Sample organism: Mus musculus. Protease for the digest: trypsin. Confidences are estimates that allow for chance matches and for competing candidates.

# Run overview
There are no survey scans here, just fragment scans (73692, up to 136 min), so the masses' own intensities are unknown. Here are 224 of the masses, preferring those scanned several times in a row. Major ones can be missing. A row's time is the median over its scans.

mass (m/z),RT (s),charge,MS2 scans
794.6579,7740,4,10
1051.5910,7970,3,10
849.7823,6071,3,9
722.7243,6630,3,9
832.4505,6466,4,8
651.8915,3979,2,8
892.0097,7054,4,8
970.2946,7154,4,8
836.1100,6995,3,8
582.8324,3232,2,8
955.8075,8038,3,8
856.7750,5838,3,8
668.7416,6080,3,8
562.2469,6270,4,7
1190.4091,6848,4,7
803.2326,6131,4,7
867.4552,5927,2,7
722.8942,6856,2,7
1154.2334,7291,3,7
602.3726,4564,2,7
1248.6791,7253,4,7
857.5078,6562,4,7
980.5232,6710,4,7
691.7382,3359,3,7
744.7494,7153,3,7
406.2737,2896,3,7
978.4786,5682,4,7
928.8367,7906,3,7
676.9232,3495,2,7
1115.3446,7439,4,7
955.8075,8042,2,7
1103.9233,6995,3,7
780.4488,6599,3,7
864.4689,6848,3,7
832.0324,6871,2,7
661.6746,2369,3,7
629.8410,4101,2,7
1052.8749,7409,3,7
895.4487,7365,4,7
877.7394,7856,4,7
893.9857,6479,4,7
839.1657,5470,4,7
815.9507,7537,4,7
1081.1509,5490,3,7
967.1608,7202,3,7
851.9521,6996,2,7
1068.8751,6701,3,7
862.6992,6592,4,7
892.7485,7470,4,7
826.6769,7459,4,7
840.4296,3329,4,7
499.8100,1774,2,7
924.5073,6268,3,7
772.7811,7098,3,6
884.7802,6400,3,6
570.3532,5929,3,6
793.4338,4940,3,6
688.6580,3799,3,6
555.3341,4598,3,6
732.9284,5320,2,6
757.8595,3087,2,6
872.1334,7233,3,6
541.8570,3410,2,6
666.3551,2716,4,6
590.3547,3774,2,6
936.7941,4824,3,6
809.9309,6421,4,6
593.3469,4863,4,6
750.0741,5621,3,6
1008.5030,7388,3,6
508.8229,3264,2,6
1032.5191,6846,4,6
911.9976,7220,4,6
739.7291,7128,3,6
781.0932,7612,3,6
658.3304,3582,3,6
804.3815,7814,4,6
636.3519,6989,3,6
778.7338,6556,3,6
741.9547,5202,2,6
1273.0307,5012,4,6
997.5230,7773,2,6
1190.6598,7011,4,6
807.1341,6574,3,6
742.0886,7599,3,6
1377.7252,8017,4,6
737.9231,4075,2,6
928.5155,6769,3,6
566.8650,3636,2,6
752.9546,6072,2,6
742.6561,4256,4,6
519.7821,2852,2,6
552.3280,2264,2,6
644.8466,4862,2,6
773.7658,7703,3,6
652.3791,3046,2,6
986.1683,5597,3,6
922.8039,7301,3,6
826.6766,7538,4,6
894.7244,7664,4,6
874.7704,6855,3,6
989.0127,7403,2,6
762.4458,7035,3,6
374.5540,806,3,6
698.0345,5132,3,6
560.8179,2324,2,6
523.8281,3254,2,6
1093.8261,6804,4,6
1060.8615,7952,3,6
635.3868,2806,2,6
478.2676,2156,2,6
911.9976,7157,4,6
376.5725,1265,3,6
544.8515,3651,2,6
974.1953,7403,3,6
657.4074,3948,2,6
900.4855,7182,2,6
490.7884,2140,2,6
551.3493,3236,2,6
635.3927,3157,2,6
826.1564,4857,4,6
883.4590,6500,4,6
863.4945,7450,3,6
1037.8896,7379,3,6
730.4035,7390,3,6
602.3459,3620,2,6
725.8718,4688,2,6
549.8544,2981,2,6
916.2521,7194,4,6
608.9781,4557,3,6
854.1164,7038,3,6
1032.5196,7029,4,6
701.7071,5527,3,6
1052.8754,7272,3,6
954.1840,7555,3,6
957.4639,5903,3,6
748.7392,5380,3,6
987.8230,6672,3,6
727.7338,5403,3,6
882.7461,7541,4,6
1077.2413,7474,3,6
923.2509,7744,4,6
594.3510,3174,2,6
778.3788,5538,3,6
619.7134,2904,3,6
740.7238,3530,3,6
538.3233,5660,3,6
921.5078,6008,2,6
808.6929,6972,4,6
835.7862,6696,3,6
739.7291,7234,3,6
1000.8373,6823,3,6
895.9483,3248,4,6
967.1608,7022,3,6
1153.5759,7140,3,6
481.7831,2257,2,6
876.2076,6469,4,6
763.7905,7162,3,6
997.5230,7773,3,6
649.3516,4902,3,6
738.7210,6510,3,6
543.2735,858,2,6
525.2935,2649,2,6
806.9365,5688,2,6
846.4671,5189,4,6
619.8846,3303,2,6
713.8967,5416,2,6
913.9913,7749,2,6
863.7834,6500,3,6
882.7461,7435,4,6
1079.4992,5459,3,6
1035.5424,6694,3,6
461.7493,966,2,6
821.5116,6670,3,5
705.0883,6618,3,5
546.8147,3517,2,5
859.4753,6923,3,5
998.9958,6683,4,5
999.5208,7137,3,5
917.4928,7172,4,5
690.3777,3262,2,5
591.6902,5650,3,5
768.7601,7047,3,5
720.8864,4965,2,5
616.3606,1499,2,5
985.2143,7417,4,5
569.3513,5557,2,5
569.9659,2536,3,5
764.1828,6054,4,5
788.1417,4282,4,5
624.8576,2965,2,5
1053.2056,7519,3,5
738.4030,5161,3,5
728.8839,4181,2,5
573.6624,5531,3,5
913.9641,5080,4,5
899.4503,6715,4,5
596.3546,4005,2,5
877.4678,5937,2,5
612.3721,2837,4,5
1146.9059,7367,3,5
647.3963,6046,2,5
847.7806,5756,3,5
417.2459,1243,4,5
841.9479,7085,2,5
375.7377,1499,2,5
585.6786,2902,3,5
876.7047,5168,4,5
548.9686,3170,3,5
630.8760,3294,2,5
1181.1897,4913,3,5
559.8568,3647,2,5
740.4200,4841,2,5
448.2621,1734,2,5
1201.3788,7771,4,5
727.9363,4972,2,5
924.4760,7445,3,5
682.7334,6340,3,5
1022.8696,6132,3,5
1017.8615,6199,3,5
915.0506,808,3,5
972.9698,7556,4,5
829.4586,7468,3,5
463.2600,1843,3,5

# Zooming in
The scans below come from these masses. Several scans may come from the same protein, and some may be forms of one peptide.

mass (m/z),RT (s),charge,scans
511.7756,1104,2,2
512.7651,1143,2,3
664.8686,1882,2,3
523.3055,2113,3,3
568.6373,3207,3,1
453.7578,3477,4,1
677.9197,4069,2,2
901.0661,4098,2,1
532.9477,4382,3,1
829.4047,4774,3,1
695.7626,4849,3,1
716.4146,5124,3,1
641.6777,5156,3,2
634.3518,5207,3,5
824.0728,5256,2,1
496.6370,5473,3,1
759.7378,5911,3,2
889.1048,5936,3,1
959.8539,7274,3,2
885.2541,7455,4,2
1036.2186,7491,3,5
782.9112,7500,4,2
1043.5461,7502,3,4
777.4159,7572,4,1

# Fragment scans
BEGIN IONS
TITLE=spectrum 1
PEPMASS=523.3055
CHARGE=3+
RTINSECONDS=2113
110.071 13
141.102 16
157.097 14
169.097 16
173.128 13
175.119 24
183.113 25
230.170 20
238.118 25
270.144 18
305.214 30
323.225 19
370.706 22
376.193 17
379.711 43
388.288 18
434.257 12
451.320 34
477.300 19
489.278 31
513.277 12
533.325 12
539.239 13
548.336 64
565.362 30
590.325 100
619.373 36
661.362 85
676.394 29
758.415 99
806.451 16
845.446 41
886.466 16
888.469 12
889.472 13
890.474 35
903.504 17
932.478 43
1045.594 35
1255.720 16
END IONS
Rank 1: [TMTpro]-ATAAGQAQNK[TMTpro]
Posterior probability: 0.99
Also possible: none found
Fragment annotation:
- 305.214: intact tag
- 451.320: y1
- 477.300: b2
- 548.336: b3
- 565.362: y2
- 619.373: b4
- 676.394: b5

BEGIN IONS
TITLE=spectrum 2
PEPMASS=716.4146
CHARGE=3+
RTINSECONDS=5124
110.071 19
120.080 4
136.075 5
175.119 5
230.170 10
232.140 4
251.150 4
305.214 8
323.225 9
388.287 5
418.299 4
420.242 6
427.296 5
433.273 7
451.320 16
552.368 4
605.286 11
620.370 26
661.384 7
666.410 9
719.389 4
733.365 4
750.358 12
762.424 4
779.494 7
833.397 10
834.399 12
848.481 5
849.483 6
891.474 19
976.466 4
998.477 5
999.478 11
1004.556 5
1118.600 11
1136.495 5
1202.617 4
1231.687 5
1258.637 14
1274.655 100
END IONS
Rank 1: [TMTpro]-QLDTEINLHLNTK[TMTpro]
Posterior probability: 0.99
Also possible: none found
Fragment annotation:
- 110.071: immonium H
- 305.214: intact tag
- 433.273: b1
- 451.320: y1
- 552.368: y2
- 620.370: y8-NH3 2+
- 661.384: b3
- 666.410: y3
- 762.424: b4
- 779.494: y4
- 891.474: b5
- 1004.556: b6
- 1118.600: b7
- 1231.687: b8
Probable co-eluting peptide: [TMTpro]-DSQDPYC[Carbamidomethyl]GWC[Carbamidomethyl]VIEGR (3+), giving y1 175.119, y2 232.140, y6 733.365, b4 750.358, y8 976.466, y9 1136.495

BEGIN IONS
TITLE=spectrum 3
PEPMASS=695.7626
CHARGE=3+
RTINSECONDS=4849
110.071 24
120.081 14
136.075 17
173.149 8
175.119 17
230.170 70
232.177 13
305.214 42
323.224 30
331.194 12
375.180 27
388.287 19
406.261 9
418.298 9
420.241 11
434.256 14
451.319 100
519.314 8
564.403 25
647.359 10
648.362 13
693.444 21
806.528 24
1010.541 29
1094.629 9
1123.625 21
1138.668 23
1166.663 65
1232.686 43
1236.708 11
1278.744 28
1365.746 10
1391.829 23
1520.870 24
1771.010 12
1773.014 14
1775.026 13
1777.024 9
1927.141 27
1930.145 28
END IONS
Rank 1: [TMTpro]-EK[TMTpro]GNEILELK[TMTpro]
Posterior probability: 0.99
Also possible: none found
Fragment annotation:
- 305.214: intact tag
- 406.261: a1
- 434.256: b1
- 451.319: y1
- 519.314: b4 2+
- 564.403: y2
- 693.444: y3
- 806.528: y4
- 1138.668: a5
- 1166.663: b5

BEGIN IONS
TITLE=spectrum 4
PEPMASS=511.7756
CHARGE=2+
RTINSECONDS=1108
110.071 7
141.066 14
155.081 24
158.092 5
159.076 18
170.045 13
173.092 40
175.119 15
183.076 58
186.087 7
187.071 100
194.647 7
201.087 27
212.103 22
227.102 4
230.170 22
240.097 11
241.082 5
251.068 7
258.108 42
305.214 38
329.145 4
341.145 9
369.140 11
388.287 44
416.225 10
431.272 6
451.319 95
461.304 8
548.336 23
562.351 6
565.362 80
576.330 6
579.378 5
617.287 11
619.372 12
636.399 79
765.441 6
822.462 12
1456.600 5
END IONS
Rank 1: EAGEANK[TMTpro]
Posterior probability: 0.99
Also possible: none found
Fragment annotation:
- 158.092: internal AN-CO
- 159.076: internal GE-CO
- 173.092: a2
- 183.076: b2-H2O
- 186.087: internal AN
- 187.071: internal GE
- 201.087: b2
- 240.097: b3-H2O
- 258.108: b3
- 305.214: intact tag
- 329.145: internal AGEA
- 369.140: b4-H2O
- 451.319: y1
- 548.336: y2-NH3
- 565.362: y2
- 619.372: y3-NH3
- 636.399: y3
- 765.441: y4
- 822.462: y5

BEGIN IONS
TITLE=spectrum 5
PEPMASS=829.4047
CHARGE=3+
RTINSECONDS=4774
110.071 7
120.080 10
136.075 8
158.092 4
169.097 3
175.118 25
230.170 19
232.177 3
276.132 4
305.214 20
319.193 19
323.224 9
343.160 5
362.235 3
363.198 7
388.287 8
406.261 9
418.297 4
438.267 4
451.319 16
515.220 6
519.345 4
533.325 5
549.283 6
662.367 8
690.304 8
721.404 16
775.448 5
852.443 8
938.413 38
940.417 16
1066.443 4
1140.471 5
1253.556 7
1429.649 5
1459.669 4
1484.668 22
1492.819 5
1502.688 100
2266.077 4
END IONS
Rank 1: [TMTpro]-EDIFK[TMTpro]DNFDEM[Oxidation]DTSR
Posterior probability: 0.90
Also possible: none found
Fragment annotation:
- 120.080: immonium F
- 158.092: y1-NH3
- 175.118: y1
- 305.214: intact tag
- 363.198: y3
- 406.261: a1
- 549.283: b2
- 662.367: b3
- 690.304: y6-CH4SO
- 1066.443: y9-CH4SO
Probable co-eluting peptide: [TMTpro]-TISDMFQNQDR (2+), giving b2 519.345, b4 721.404, b5 852.443, y7 938.413, y9 1140.471, y10 1253.556

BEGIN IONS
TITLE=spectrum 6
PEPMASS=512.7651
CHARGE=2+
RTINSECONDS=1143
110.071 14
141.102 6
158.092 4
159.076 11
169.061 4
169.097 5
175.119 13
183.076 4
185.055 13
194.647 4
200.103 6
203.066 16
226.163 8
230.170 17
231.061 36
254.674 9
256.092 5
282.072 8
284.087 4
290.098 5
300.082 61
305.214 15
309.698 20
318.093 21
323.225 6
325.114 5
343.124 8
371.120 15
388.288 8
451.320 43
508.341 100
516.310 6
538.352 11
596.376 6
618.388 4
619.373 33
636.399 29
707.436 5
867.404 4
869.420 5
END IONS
Rank 1: DDSAQGK[TMTpro]
Posterior probability: 0.99
Also possible: none found
Fragment annotation:
- 159.076: internal SA
- 200.103: internal AQ
- 203.066: a2
- 231.061: b2
- 290.098: a3
- 300.082: b3-H2O
- 305.214: intact tag
- 318.093: b3
- 371.120: b4-H2O
- 451.320: y1
- 508.341: y2
- 618.388: y3-H2O
- 619.373: y3-NH3
- 636.399: y3
- 707.436: y4

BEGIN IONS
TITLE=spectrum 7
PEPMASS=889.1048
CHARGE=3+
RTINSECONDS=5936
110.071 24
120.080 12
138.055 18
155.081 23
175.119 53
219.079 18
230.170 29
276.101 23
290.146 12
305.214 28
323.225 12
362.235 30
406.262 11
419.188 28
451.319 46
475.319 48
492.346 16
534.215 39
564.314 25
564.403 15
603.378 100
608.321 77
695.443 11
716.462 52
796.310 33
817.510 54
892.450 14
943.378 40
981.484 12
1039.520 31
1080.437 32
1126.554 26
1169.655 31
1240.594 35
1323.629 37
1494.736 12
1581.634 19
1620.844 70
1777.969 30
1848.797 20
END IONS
Rank 1: [TMTpro]-GLQLTPGIGGMQQHFFDDEDR
Posterior probability: 0.99
Also possible: none found
Fragment annotation:
- 110.071: immonium H
- 120.080: immonium F
- 155.081: internal PG
- 175.119: y1
- 290.146: y2
- 305.214: intact tag
- 362.235: b1
- 419.188: y3
- 475.319: b2
- 534.215: y4
- 603.378: b3
- 716.462: b4
- 796.310: y6
- 817.510: b5
- 943.378: y7
- 1080.437: y8
- 1581.634: y13
- 1848.797: y16

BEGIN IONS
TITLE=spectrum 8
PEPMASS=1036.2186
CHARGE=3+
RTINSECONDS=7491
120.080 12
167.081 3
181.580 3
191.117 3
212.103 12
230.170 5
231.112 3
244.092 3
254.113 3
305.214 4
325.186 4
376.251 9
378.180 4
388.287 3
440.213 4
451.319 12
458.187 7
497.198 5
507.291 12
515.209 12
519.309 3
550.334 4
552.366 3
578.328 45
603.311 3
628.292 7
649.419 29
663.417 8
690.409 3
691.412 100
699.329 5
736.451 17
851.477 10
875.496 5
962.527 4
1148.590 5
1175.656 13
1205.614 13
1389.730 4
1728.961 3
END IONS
Rank 1: [TMTpro]-AMALPSSGEGLAFFTFPNIDSPTK[TMTpro]
Posterior probability: 0.99
Also possible: none found
Fragment annotation:
- 120.080: immonium F
- 212.103: internal PN
- 244.092: internal GEG
- 305.214: intact tag
- 325.186: internal PNI
- 376.251: b1
- 440.213: internal PNID
- 451.319: y1
- 458.187: internal PSSGE
- 507.291: b2
- 515.209: internal PSSGEG
- 550.334: a3
- 552.366: y2
- 578.328: b3
- 649.419: y3
- 663.417: a4
- 691.412: b4
- 736.451: y4
- 851.477: y5
- 875.496: b6
- 962.527: b7
- 1148.590: b9
- 1175.656: y8
- 1205.614: b10
- 1389.730: b12

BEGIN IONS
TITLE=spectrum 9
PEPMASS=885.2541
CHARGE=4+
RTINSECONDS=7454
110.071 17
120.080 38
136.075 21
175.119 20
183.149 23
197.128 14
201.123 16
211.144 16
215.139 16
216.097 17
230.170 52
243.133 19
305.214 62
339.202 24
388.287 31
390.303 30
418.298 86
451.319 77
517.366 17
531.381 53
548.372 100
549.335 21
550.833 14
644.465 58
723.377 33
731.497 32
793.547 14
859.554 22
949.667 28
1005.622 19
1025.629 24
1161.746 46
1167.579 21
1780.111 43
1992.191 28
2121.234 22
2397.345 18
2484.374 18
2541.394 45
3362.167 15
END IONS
Rank 1: [TMTpro]-ILLSQTTGM[Oxidation]AIPLQASSLDDISLLSTPK[TMTpro]
Posterior probability: 0.90
Also possible: none found
Fragment annotation:
- 305.214: intact tag
- 339.202: internal PLQ
- 390.303: a1
- 418.298: b1
- 451.319: y1
- 531.381: b2
- 548.372: y2
- 644.465: b3
- 731.497: b4
- 859.554: b5

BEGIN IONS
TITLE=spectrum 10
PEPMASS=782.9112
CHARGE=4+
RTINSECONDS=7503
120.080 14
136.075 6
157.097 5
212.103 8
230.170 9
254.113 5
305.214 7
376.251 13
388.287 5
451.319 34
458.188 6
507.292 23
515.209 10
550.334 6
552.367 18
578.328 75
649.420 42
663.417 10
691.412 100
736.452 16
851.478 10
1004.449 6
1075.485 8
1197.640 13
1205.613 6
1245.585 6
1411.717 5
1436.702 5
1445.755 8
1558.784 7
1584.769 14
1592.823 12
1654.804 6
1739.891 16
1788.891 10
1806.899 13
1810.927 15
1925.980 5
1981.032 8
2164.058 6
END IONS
Relative to scan 8, this peptide measures about 21.98 Da heavier. Recurring here: that scan's b2, b3, b4, b10, y1, y2, y3 and y4. Shifted by that mass: scan 8's y8 to 1197.640.
Rank 1: [TMTpro]-AMALPSSGEGLAFFTFPNIDSPTK[TMTpro] with a sodium ion in place of a proton (+21.982 Da); the site is not settled
Posterior probability: 0.90
Also possible: none found
Fragment annotation:
- 120.080: immonium F
- 212.103: internal PN
- 305.214: intact tag
- 376.251: b1
- 451.319: y1
- 458.188: internal PSSGE
- 507.292: b2
- 515.209: internal PSSGEG
- 550.334: a3
- 552.367: y2
- 578.328: b3
- 649.420: y3
- 663.417: a4
- 691.412: b4
- 736.452: y4
- 1197.640: y8
- 1205.613: b10
- 1445.755: y10
- 1592.823: y11
- 1739.891: y12
- 1810.927: y13
- 1981.032: y15

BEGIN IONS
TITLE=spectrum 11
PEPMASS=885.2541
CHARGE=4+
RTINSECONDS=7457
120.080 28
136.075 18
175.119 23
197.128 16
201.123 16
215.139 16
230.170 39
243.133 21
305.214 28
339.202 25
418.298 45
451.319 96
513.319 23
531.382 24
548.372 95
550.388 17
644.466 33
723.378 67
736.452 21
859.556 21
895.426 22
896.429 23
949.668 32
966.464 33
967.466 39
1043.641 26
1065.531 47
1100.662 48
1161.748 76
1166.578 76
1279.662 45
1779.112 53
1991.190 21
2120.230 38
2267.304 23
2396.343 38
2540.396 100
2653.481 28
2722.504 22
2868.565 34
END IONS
The same precursor as scan 9 and at about the same time. The peaks in common include that scan's b1, b2, b3, b5, y1 and y2.
Rank 1: [TMTpro]-ILLSQTTGM[Oxidation]AIPLQASSLDDISLLSTPK[TMTpro]
Posterior probability: 0.90
Also possible: none found
Fragment annotation:
- 305.214: intact tag
- 339.202: internal PLQ
- 418.298: b1
- 451.319: y1
- 531.382: b2
- 548.372: y2
- 644.466: b3
- 736.452: y4
- 859.556: b5
- 1043.641: b7-H2O
- 1100.662: b8-H2O

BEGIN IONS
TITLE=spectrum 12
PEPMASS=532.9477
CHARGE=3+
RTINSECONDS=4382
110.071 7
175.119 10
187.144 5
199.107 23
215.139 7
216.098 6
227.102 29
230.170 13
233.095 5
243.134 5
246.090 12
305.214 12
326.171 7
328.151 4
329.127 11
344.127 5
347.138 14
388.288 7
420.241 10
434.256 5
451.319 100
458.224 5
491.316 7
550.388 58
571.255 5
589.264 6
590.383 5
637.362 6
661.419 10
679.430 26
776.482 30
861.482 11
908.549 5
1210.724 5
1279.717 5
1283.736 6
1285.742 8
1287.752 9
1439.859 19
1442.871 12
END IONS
Rank 1: MNTLEMTPEVK[TMTpro]
Posterior probability: 0.99
Also possible: none found
Fragment annotation:
- 187.144: internal TL-CO
- 199.107: internal TP
- 215.139: internal TL
- 216.098: internal NT
- 227.102: internal PE
- 233.095: internal MT
- 243.134: internal LE
- 246.090: b2
- 305.214: intact tag
- 326.171: internal PEV
- 328.151: internal TPE
- 329.127: b3-H2O
- 347.138: b3
- 451.319: y1
- 458.224: internal NTLE
- 550.388: y2
- 571.255: b5-H2O
- 589.264: b5
- 661.419: y3-H2O
- 679.430: y3
- 776.482: y4

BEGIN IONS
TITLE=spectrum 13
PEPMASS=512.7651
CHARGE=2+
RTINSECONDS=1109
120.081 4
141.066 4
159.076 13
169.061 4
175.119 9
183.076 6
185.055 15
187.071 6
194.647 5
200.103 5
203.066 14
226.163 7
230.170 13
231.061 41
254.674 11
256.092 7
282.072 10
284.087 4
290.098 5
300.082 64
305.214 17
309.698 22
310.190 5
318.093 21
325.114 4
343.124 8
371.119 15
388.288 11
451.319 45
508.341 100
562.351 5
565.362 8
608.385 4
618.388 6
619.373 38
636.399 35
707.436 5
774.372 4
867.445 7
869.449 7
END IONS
The same precursor as scan 6. Shared peaks include that scan's b2, b3, y1, y2, y3 and y4.
Rank 1: DDSAQGK[TMTpro]
Posterior probability: 0.99
Also possible: none found
Fragment annotation:
- 141.066: internal SA-H2O
- 159.076: internal SA
- 200.103: internal AQ
- 203.066: a2
- 231.061: b2
- 290.098: a3
- 300.082: b3-H2O
- 305.214: intact tag
- 318.093: b3
- 371.119: b4-H2O
- 451.319: y1
- 508.341: y2
- 618.388: y3-H2O
- 619.373: y3-NH3
- 636.399: y3
- 707.436: y4

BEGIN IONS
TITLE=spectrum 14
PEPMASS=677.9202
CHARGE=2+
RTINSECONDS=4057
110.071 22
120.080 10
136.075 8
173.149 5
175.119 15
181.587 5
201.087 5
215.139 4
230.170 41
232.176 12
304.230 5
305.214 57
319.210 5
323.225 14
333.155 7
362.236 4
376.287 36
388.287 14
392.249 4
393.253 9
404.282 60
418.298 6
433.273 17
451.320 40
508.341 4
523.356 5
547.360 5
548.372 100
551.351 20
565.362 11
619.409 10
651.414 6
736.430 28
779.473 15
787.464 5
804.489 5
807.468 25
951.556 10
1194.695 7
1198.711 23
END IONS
Rank 1: [TMTpro]-VFQGAPK[TMTpro]
Posterior probability: 0.98
Also possible: none found
Fragment annotation:
- 120.080: immonium F
- 305.214: intact tag
- 333.155: internal FQG
- 376.287: a1
- 404.282: b1
- 451.320: y1
- 523.356: a2
- 548.372: y2
- 551.351: b2
- 619.409: y3
- 651.414: a3
- 736.430: b4
- 779.473: a5
- 787.464: y5-NH3
- 804.489: y5
- 807.468: b5
- 951.556: y6

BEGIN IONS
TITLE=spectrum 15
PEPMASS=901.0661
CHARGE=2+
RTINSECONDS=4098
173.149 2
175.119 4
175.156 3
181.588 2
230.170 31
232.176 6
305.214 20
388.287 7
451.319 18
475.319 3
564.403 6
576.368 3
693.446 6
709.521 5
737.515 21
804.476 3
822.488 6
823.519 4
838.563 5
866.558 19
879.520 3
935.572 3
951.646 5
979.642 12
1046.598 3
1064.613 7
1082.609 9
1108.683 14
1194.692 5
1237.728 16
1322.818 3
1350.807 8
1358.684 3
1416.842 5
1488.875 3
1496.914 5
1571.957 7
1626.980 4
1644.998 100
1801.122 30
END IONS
Rank 1: [TMTpro]-K[TMTpro]EIEELK[TMTpro]
Posterior probability: 0.45
Also possible: [TMTpro]-K[TMTpro]ELEELK[TMTpro] (prob. 0.30); [TMTpro]-K[TMTpro]ELEEIK[TMTpro] (prob. 0.20)
Leucine and isoleucine cannot be told apart here.
Fragment annotation for the first candidate:
- 305.214: intact tag
- 451.319: y1
- 564.403: y2
- 693.446: y3
- 709.521: a1
- 737.515: b1
- 804.476: y4-H2O
- 822.488: y4
- 838.563: a2
- 866.558: b2
- 935.572: y5
- 951.646: a3
- 979.642: b3
- 1046.598: y6-H2O
- 1064.613: y6
- 1108.683: b4
- 1237.728: b5
- 1322.818: a6
- 1350.807: b6
- 1801.122: prec

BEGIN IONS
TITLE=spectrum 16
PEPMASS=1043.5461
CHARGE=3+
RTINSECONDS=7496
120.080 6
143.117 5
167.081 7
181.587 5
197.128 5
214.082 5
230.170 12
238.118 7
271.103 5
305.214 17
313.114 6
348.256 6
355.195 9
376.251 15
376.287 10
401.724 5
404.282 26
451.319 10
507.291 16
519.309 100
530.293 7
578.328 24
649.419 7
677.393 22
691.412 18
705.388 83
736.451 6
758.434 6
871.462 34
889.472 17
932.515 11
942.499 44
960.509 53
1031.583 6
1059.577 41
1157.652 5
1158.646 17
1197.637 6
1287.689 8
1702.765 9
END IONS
Rank 1: [TMTpro]-AMALPSSGEGLAFFTFPNIDSPTK[TMTpro] with a sodium ion in place of a proton (+21.982 Da) (unlocalised)
Posterior probability: 0.40
Also possible: none found
Fragment annotation:
- 120.080: immonium F
- 305.214: intact tag
- 348.256: a1
- 376.251: b1
- 451.319: y1
- 507.291: b2
- 578.328: b3
- 649.419: y3
- 691.412: b4
- 736.451: y4
- 1197.637: y8

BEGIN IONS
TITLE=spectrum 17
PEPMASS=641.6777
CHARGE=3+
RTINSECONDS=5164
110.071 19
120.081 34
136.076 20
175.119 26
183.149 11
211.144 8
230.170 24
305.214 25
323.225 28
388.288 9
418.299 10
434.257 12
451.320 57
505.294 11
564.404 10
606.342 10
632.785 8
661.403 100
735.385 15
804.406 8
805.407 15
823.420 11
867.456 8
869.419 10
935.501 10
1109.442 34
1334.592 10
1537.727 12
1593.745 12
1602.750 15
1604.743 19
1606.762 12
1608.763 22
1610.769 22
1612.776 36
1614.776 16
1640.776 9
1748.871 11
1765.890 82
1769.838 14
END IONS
Rank 1: [TMTpro]-MNTLEMTPEVK[TMTpro] with a sodium ion in place of a proton (+21.982 Da) (unlocalised)
Posterior probability: 0.30
Also possible: none found
Fragment annotation:
- 305.214: intact tag
- 451.320: y1
- 735.385: y10-H2O 2+

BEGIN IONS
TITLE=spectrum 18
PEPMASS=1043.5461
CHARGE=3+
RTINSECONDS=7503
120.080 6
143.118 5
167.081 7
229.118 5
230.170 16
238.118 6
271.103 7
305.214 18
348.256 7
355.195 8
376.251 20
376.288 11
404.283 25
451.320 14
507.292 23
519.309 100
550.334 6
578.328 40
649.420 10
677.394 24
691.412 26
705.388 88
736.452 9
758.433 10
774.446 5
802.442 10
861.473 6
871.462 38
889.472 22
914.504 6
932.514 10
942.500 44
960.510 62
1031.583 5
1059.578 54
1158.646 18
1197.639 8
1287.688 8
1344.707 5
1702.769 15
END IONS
Rank 1: [TMTpro]-AMALPSSGEGLAFFTFPNIDSPTK[TMTpro] with a sodium ion in place of a proton (+21.982 Da) (unlocalised)
Posterior probability: 0.40
Also possible: none found
Fragment annotation:
- 120.080: immonium F
- 305.214: intact tag
- 348.256: a1
- 376.251: b1
- 451.320: y1
- 507.292: b2
- 550.334: a3
- 578.328: b3
- 649.420: y3
- 691.412: b4
- 736.452: y4
- 1197.639: y8
- 1344.707: y9

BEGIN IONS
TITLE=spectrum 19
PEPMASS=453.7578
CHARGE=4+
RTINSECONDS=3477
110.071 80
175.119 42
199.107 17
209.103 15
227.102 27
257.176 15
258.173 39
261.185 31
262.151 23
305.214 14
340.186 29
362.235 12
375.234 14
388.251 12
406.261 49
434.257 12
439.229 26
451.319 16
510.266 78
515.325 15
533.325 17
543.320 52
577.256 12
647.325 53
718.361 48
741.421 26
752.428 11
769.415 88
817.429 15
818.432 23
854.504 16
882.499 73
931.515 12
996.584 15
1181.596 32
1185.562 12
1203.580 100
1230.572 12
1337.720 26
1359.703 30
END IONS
Rank 1: [TMTpro]-THPELLVAHAYTR
Posterior probability: 0.99
Also possible: none found
Fragment annotation:
- 110.071: immonium H
- 175.119: y1
- 199.107: internal PE-CO
- 209.103: internal AH
- 227.102: internal PE
- 305.214: intact tag
- 340.186: internal PEL
- 406.261: b1
- 439.229: y3
- 510.266: y4
- 515.325: a2
- 543.320: b2
- 647.325: y5
- 718.361: y6
- 741.421: a4
- 769.415: b4
- 817.429: y7
- 854.504: a5
- 882.499: b5

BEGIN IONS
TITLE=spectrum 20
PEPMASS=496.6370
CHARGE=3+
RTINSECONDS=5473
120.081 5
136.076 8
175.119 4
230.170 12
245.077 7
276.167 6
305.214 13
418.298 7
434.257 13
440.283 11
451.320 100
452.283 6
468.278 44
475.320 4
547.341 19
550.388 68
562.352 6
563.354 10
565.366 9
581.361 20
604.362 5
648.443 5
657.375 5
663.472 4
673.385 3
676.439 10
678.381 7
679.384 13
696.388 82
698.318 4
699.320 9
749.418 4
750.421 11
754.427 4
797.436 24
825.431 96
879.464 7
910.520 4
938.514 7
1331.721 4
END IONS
Rank 1: [TMTpro]-YLDEIVK[TMTpro]
Posterior probability: 0.99
Also possible: none found
Fragment annotation:
- 136.076: immonium Y
- 245.077: internal DE
- 305.214: intact tag
- 440.283: a1
- 451.320: y1
- 468.278: b1
- 550.388: y2
- 563.354: b2-H2O
- 581.361: b2
- 663.472: y3
- 678.381: b3-H2O
- 696.388: b3
- 797.436: a4
- 825.431: b4
- 910.520: a5
- 938.514: b5

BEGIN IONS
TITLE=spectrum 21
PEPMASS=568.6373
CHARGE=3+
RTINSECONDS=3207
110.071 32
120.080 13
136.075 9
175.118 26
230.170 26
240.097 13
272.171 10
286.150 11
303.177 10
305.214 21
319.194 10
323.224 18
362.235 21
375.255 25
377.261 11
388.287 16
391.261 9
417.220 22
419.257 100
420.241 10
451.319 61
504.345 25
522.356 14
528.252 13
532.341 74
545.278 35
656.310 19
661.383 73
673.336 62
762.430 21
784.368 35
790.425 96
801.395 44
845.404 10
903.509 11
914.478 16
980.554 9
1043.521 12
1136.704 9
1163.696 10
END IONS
Rank 1: [TMTpro]-NIEELQQQNQR
Posterior probability: 0.99
Also possible: none found
Fragment annotation:
- 175.118: y1
- 286.150: y2-NH3
- 303.177: y2
- 305.214: intact tag
- 391.261: a1
- 417.220: y3
- 419.257: b1
- 504.345: a2
- 528.252: y4-NH3
- 532.341: b2
- 545.278: y4
- 656.310: y5-NH3
- 661.383: b3
- 673.336: y5
- 762.430: a4
- 784.368: y6-NH3
- 790.425: b4
- 801.395: y6
- 903.509: b5
- 914.478: y7
- 1043.521: y8

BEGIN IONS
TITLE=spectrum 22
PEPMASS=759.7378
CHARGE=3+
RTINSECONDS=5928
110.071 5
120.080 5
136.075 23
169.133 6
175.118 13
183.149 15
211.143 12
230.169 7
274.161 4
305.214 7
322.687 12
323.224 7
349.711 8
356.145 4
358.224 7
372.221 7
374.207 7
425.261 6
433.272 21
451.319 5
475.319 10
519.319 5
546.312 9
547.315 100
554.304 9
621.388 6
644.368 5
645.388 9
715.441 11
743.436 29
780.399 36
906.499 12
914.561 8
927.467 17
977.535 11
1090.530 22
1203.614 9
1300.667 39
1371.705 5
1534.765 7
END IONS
Rank 1: [TMTpro]-QNPVYAPLYFPEELHR
Posterior probability: 0.99
Also possible: none found
Fragment annotation:
- 110.071: immonium H
- 120.080: immonium F
- 136.075: immonium Y
- 175.118: y1
- 183.149: internal PL-CO
- 211.143: internal PL
- 305.214: intact tag
- 356.145: internal PEE
- 374.207: internal PLY
- 425.261: y3
- 433.272: b1
- 519.319: a2
- 547.315: b2
- 554.304: y4
- 644.368: b3
- 715.441: a4
- 743.436: b4
- 780.399: y6
- 906.499: b5
- 927.467: y7
- 977.535: b6
- 1090.530: y8
- 1203.614: y9
- 1300.667: y10
- 1371.705: y11
- 1534.765: y12

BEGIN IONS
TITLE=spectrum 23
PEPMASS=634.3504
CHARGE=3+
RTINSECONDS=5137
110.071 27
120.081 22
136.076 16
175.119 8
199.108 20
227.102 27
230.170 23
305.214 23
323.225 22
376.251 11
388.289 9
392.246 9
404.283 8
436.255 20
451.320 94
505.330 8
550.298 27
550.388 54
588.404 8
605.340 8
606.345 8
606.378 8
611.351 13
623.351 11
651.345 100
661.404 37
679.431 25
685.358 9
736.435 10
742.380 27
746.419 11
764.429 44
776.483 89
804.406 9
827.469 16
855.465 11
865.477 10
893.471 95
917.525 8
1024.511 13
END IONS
Relative to scan 12, the neutral mass is about 304.21 Da heavier. The peaks in common include scan 12's y1, y2, y3 and y4. Moved by the same mass: that scan's b2 to 550.298, b3 to 651.345, b5 to 893.471.
Rank 1: [TMTpro]-MNTLEMTPEVK[TMTpro]
Posterior probability: 0.99
Also possible: none found
Fragment annotation:
- 199.108: internal TP
- 227.102: internal PE
- 305.214: intact tag
- 436.255: b1
- 451.320: y1
- 550.298: b2
- 550.388: y2
- 623.351: a3
- 651.345: b3
- 679.431: y3
- 736.435: a4
- 746.419: b4-H2O
- 764.429: b4
- 776.483: y4
- 865.477: a5
- 893.471: b5
- 1024.511: b6

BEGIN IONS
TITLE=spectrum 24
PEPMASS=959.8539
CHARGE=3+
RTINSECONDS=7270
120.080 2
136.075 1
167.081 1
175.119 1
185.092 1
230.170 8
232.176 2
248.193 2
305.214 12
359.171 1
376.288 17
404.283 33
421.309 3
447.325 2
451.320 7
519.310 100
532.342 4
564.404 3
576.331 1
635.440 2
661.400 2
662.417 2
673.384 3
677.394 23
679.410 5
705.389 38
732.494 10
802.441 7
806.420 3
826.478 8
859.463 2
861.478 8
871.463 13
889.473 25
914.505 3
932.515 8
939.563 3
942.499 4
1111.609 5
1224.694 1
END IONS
Rank 1: [TMTpro]-VQFFIGDLC[Carbamidomethyl]NQQDLYPALK[TMTpro]
Posterior probability: 0.99
Also possible: none found
Fragment annotation:
- 120.080: immonium F
- 136.075: immonium Y
- 305.214: intact tag
- 376.288: a1
- 404.283: b1
- 451.320: y1
- 532.342: b2
- 564.404: y2
- 635.440: y3
- 661.400: b3-H2O
- 679.410: b3
- 732.494: y4
- 826.478: b4
- 939.563: b5
- 1111.609: b7
- 1224.694: b8

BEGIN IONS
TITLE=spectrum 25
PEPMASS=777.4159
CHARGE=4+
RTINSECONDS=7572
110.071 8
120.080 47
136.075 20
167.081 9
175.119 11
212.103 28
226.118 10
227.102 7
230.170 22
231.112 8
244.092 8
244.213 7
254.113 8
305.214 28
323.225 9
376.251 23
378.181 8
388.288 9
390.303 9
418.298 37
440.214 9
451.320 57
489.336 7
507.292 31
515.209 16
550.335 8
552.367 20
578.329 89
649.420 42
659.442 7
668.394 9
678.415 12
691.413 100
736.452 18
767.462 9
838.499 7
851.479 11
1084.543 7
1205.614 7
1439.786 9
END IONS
The same neutral mass as scan 8, in a different charge state. The peaks in common include that scan's b3, b4, b10, y1, y2, y3, y4 and y5.
Rank 1: [TMTpro]-AMALPSSGEGLAFFTFPNIDSPTK[TMTpro]
Posterior probability: 0.90
Also possible: none found
Fragment annotation:
- 120.080: immonium F
- 212.103: internal PN
- 244.092: internal GEG
- 305.214: intact tag
- 376.251: b1
- 440.214: internal PNID
- 451.320: y1
- 507.292: b2
- 515.209: internal PSSGEG
- 550.335: a3
- 552.367: y2
- 578.329: b3
- 649.420: y3
- 691.413: b4
- 736.452: y4
- 851.479: y5
- 1205.614: b10

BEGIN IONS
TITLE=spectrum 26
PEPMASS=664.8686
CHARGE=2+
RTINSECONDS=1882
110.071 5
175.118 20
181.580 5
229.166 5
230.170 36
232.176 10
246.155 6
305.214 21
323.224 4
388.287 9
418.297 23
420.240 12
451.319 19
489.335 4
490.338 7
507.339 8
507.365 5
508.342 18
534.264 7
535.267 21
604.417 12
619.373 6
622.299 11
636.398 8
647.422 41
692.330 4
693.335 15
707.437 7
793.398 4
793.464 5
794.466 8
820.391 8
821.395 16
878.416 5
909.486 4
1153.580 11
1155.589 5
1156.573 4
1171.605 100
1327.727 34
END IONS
Compared with scan 6, the neutral mass is about 304.21 Da heavier. The peaks in common include scan 6's y1, y2, y3 and y4. Shifted by that mass: scan 6's b2 to 535.267, b3 to 622.299.
Rank 1: [TMTpro]-DDSAQGK[TMTpro]
Posterior probability: 0.99
Also possible: none found
Fragment annotation:
- 305.214: intact tag
- 420.240: b1
- 451.319: y1
- 508.342: y2
- 535.267: b2
- 619.373: y3-NH3
- 622.299: b3
- 636.398: y3
- 693.335: b4
- 707.437: y4
- 793.398: a5
- 794.466: y5
- 821.395: b5
- 878.416: b6
- 909.486: y6

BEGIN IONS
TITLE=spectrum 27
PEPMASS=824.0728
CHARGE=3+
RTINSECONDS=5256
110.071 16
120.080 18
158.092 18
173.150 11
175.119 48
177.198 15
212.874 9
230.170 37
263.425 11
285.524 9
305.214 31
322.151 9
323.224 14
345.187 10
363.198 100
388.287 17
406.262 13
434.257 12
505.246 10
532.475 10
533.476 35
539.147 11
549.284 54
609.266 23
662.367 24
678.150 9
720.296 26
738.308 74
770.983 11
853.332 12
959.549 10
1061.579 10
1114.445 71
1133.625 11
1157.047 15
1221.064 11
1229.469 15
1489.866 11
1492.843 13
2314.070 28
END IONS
Compared with scan 5, this peptide measures about 16.00 Da lighter. The peaks in common include that scan's b2, b3, y1 and y3.
Rank 1: [TMTpro]-EDIFK[TMTpro]DNFDEMDTSR
Posterior probability: 0.99
Also possible: none found
Fragment annotation:
- 120.080: immonium F
- 158.092: y1-NH3
- 175.119: y1
- 305.214: intact tag
- 345.187: y3-H2O
- 363.198: y3
- 406.262: a1
- 434.257: b1
- 549.284: b2
- 609.266: y5
- 662.367: b3
- 720.296: y6-H2O
- 738.308: y6
- 853.332: y7
- 1114.445: y9
- 1229.469: y10

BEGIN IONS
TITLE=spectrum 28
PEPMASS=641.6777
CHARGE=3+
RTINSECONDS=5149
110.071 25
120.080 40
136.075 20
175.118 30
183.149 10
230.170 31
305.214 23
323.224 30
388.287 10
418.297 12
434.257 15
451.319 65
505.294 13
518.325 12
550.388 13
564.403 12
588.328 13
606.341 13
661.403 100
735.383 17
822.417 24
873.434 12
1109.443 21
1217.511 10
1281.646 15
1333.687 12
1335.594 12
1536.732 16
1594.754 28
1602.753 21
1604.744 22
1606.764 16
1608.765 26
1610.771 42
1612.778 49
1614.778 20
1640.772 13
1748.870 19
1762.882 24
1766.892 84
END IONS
Rank 1: [TMTpro]-MNTLEMTPEVK[TMTpro] + a sodium ion in place of a proton (+21.982 Da) (site open)
Posterior probability: 0.25
Also possible: none found
Fragment annotation:
- 305.214: intact tag
- 451.319: y1
- 550.388: y2
- 735.383: y10-H2O 2+

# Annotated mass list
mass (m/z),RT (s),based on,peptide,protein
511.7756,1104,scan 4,EAGEANK[TMTpro],Tpr
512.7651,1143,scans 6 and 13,DDSAQGK[TMTpro],Tfam
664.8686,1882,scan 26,[TMTpro]-DDSAQGK[TMTpro],Tfam
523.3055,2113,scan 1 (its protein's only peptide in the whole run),[TMTpro]-ATAAGQAQNK[TMTpro],Arhgef10l (rests on one peptide)
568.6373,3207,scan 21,[TMTpro]-NIEELQQQNQR,Tpr
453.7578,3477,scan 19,[TMTpro]-THPELLVAHAYTR,Hmox1
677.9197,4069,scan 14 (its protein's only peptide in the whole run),[TMTpro]-VFQGAPK[TMTpro],Dhx33 (rests on one peptide)
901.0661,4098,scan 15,[TMTpro]-K[TMTpro]EIEELK[TMTpro] (I or L uncertain),Tpr (or a close relative)
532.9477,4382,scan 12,MNTLEMTPEVK[TMTpro],Hmox1
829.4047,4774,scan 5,[TMTpro]-EDIFK[TMTpro]DNFDEM[Oxidation]DTSR,Tubg1
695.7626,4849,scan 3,[TMTpro]-EK[TMTpro]GNEILELK[TMTpro],Tpr
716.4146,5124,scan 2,[TMTpro]-QLDTEINLHLNTK[TMTpro],Tpr
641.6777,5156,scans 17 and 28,[TMTpro]-MNTLEMTPEVK[TMTpro] + a sodium ion in place of a proton (+21.982 Da) (site open) (only a guess),"Hmox1, if the peptide is right"
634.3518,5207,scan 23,[TMTpro]-MNTLEMTPEVK[TMTpro],Hmox1
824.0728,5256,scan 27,[TMTpro]-EDIFK[TMTpro]DNFDEMDTSR,Tubg1
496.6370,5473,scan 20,[TMTpro]-YLDEIVK[TMTpro],Tpr
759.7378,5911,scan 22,[TMTpro]-QNPVYAPLYFPEELHR,Hmox1
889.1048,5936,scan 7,[TMTpro]-GLQLTPGIGGMQQHFFDDEDR,Tpr
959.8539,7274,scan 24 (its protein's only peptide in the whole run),[TMTpro]-VQFFIGDLC[Carbamidomethyl]NQQDLYPALK[TMTpro],Nsdhl (rests on one peptide)
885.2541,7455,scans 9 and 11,[TMTpro]-ILLSQTTGM[Oxidation]AIPLQASSLDDISLLSTPK[TMTpro],Tpr
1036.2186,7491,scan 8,[TMTpro]-AMALPSSGEGLAFFTFPNIDSPTK[TMTpro],Hmox1
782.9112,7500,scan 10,"[TMTpro]-AMALPSSGEGLAFFTFPNIDSPTK[TMTpro], carrying a sodium ion in place of a proton (+21.982 Da) at an undetermined site",Hmox1
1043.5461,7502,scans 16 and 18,[TMTpro]-AMALPSSGEGLAFFTFPNIDSPTK[TMTpro] + a sodium ion in place of a proton (+21.982 Da) (site open) (only a guess),"Hmox1, if the peptide is right"
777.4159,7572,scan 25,[TMTpro]-AMALPSSGEGLAFFTFPNIDSPTK[TMTpro],Hmox1

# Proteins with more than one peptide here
- Scans 2, 3, 4, 7, 9, 11, 15, 20 and 21: 8 peptides of Nucleoprotein TPR (Tpr, F6ZDS4). These scans cover residues 288-297, 390-396, 496-502, 616-626, 690-717, 953-965, 1646-1652 and 2180-2200 of its 2431 residues. 1 of the peptides could also come from a close relative.
- Scans 8, 10, 12, 19, 22, 23 and 25: 4 peptides of Heme oxygenase 1 (Hmox1, P14901). These scans cover residues 70-85, 124-136, 154-177 and 186-196 of its 289 residues. Scans 16, 17, 18 and 28 may belong here too.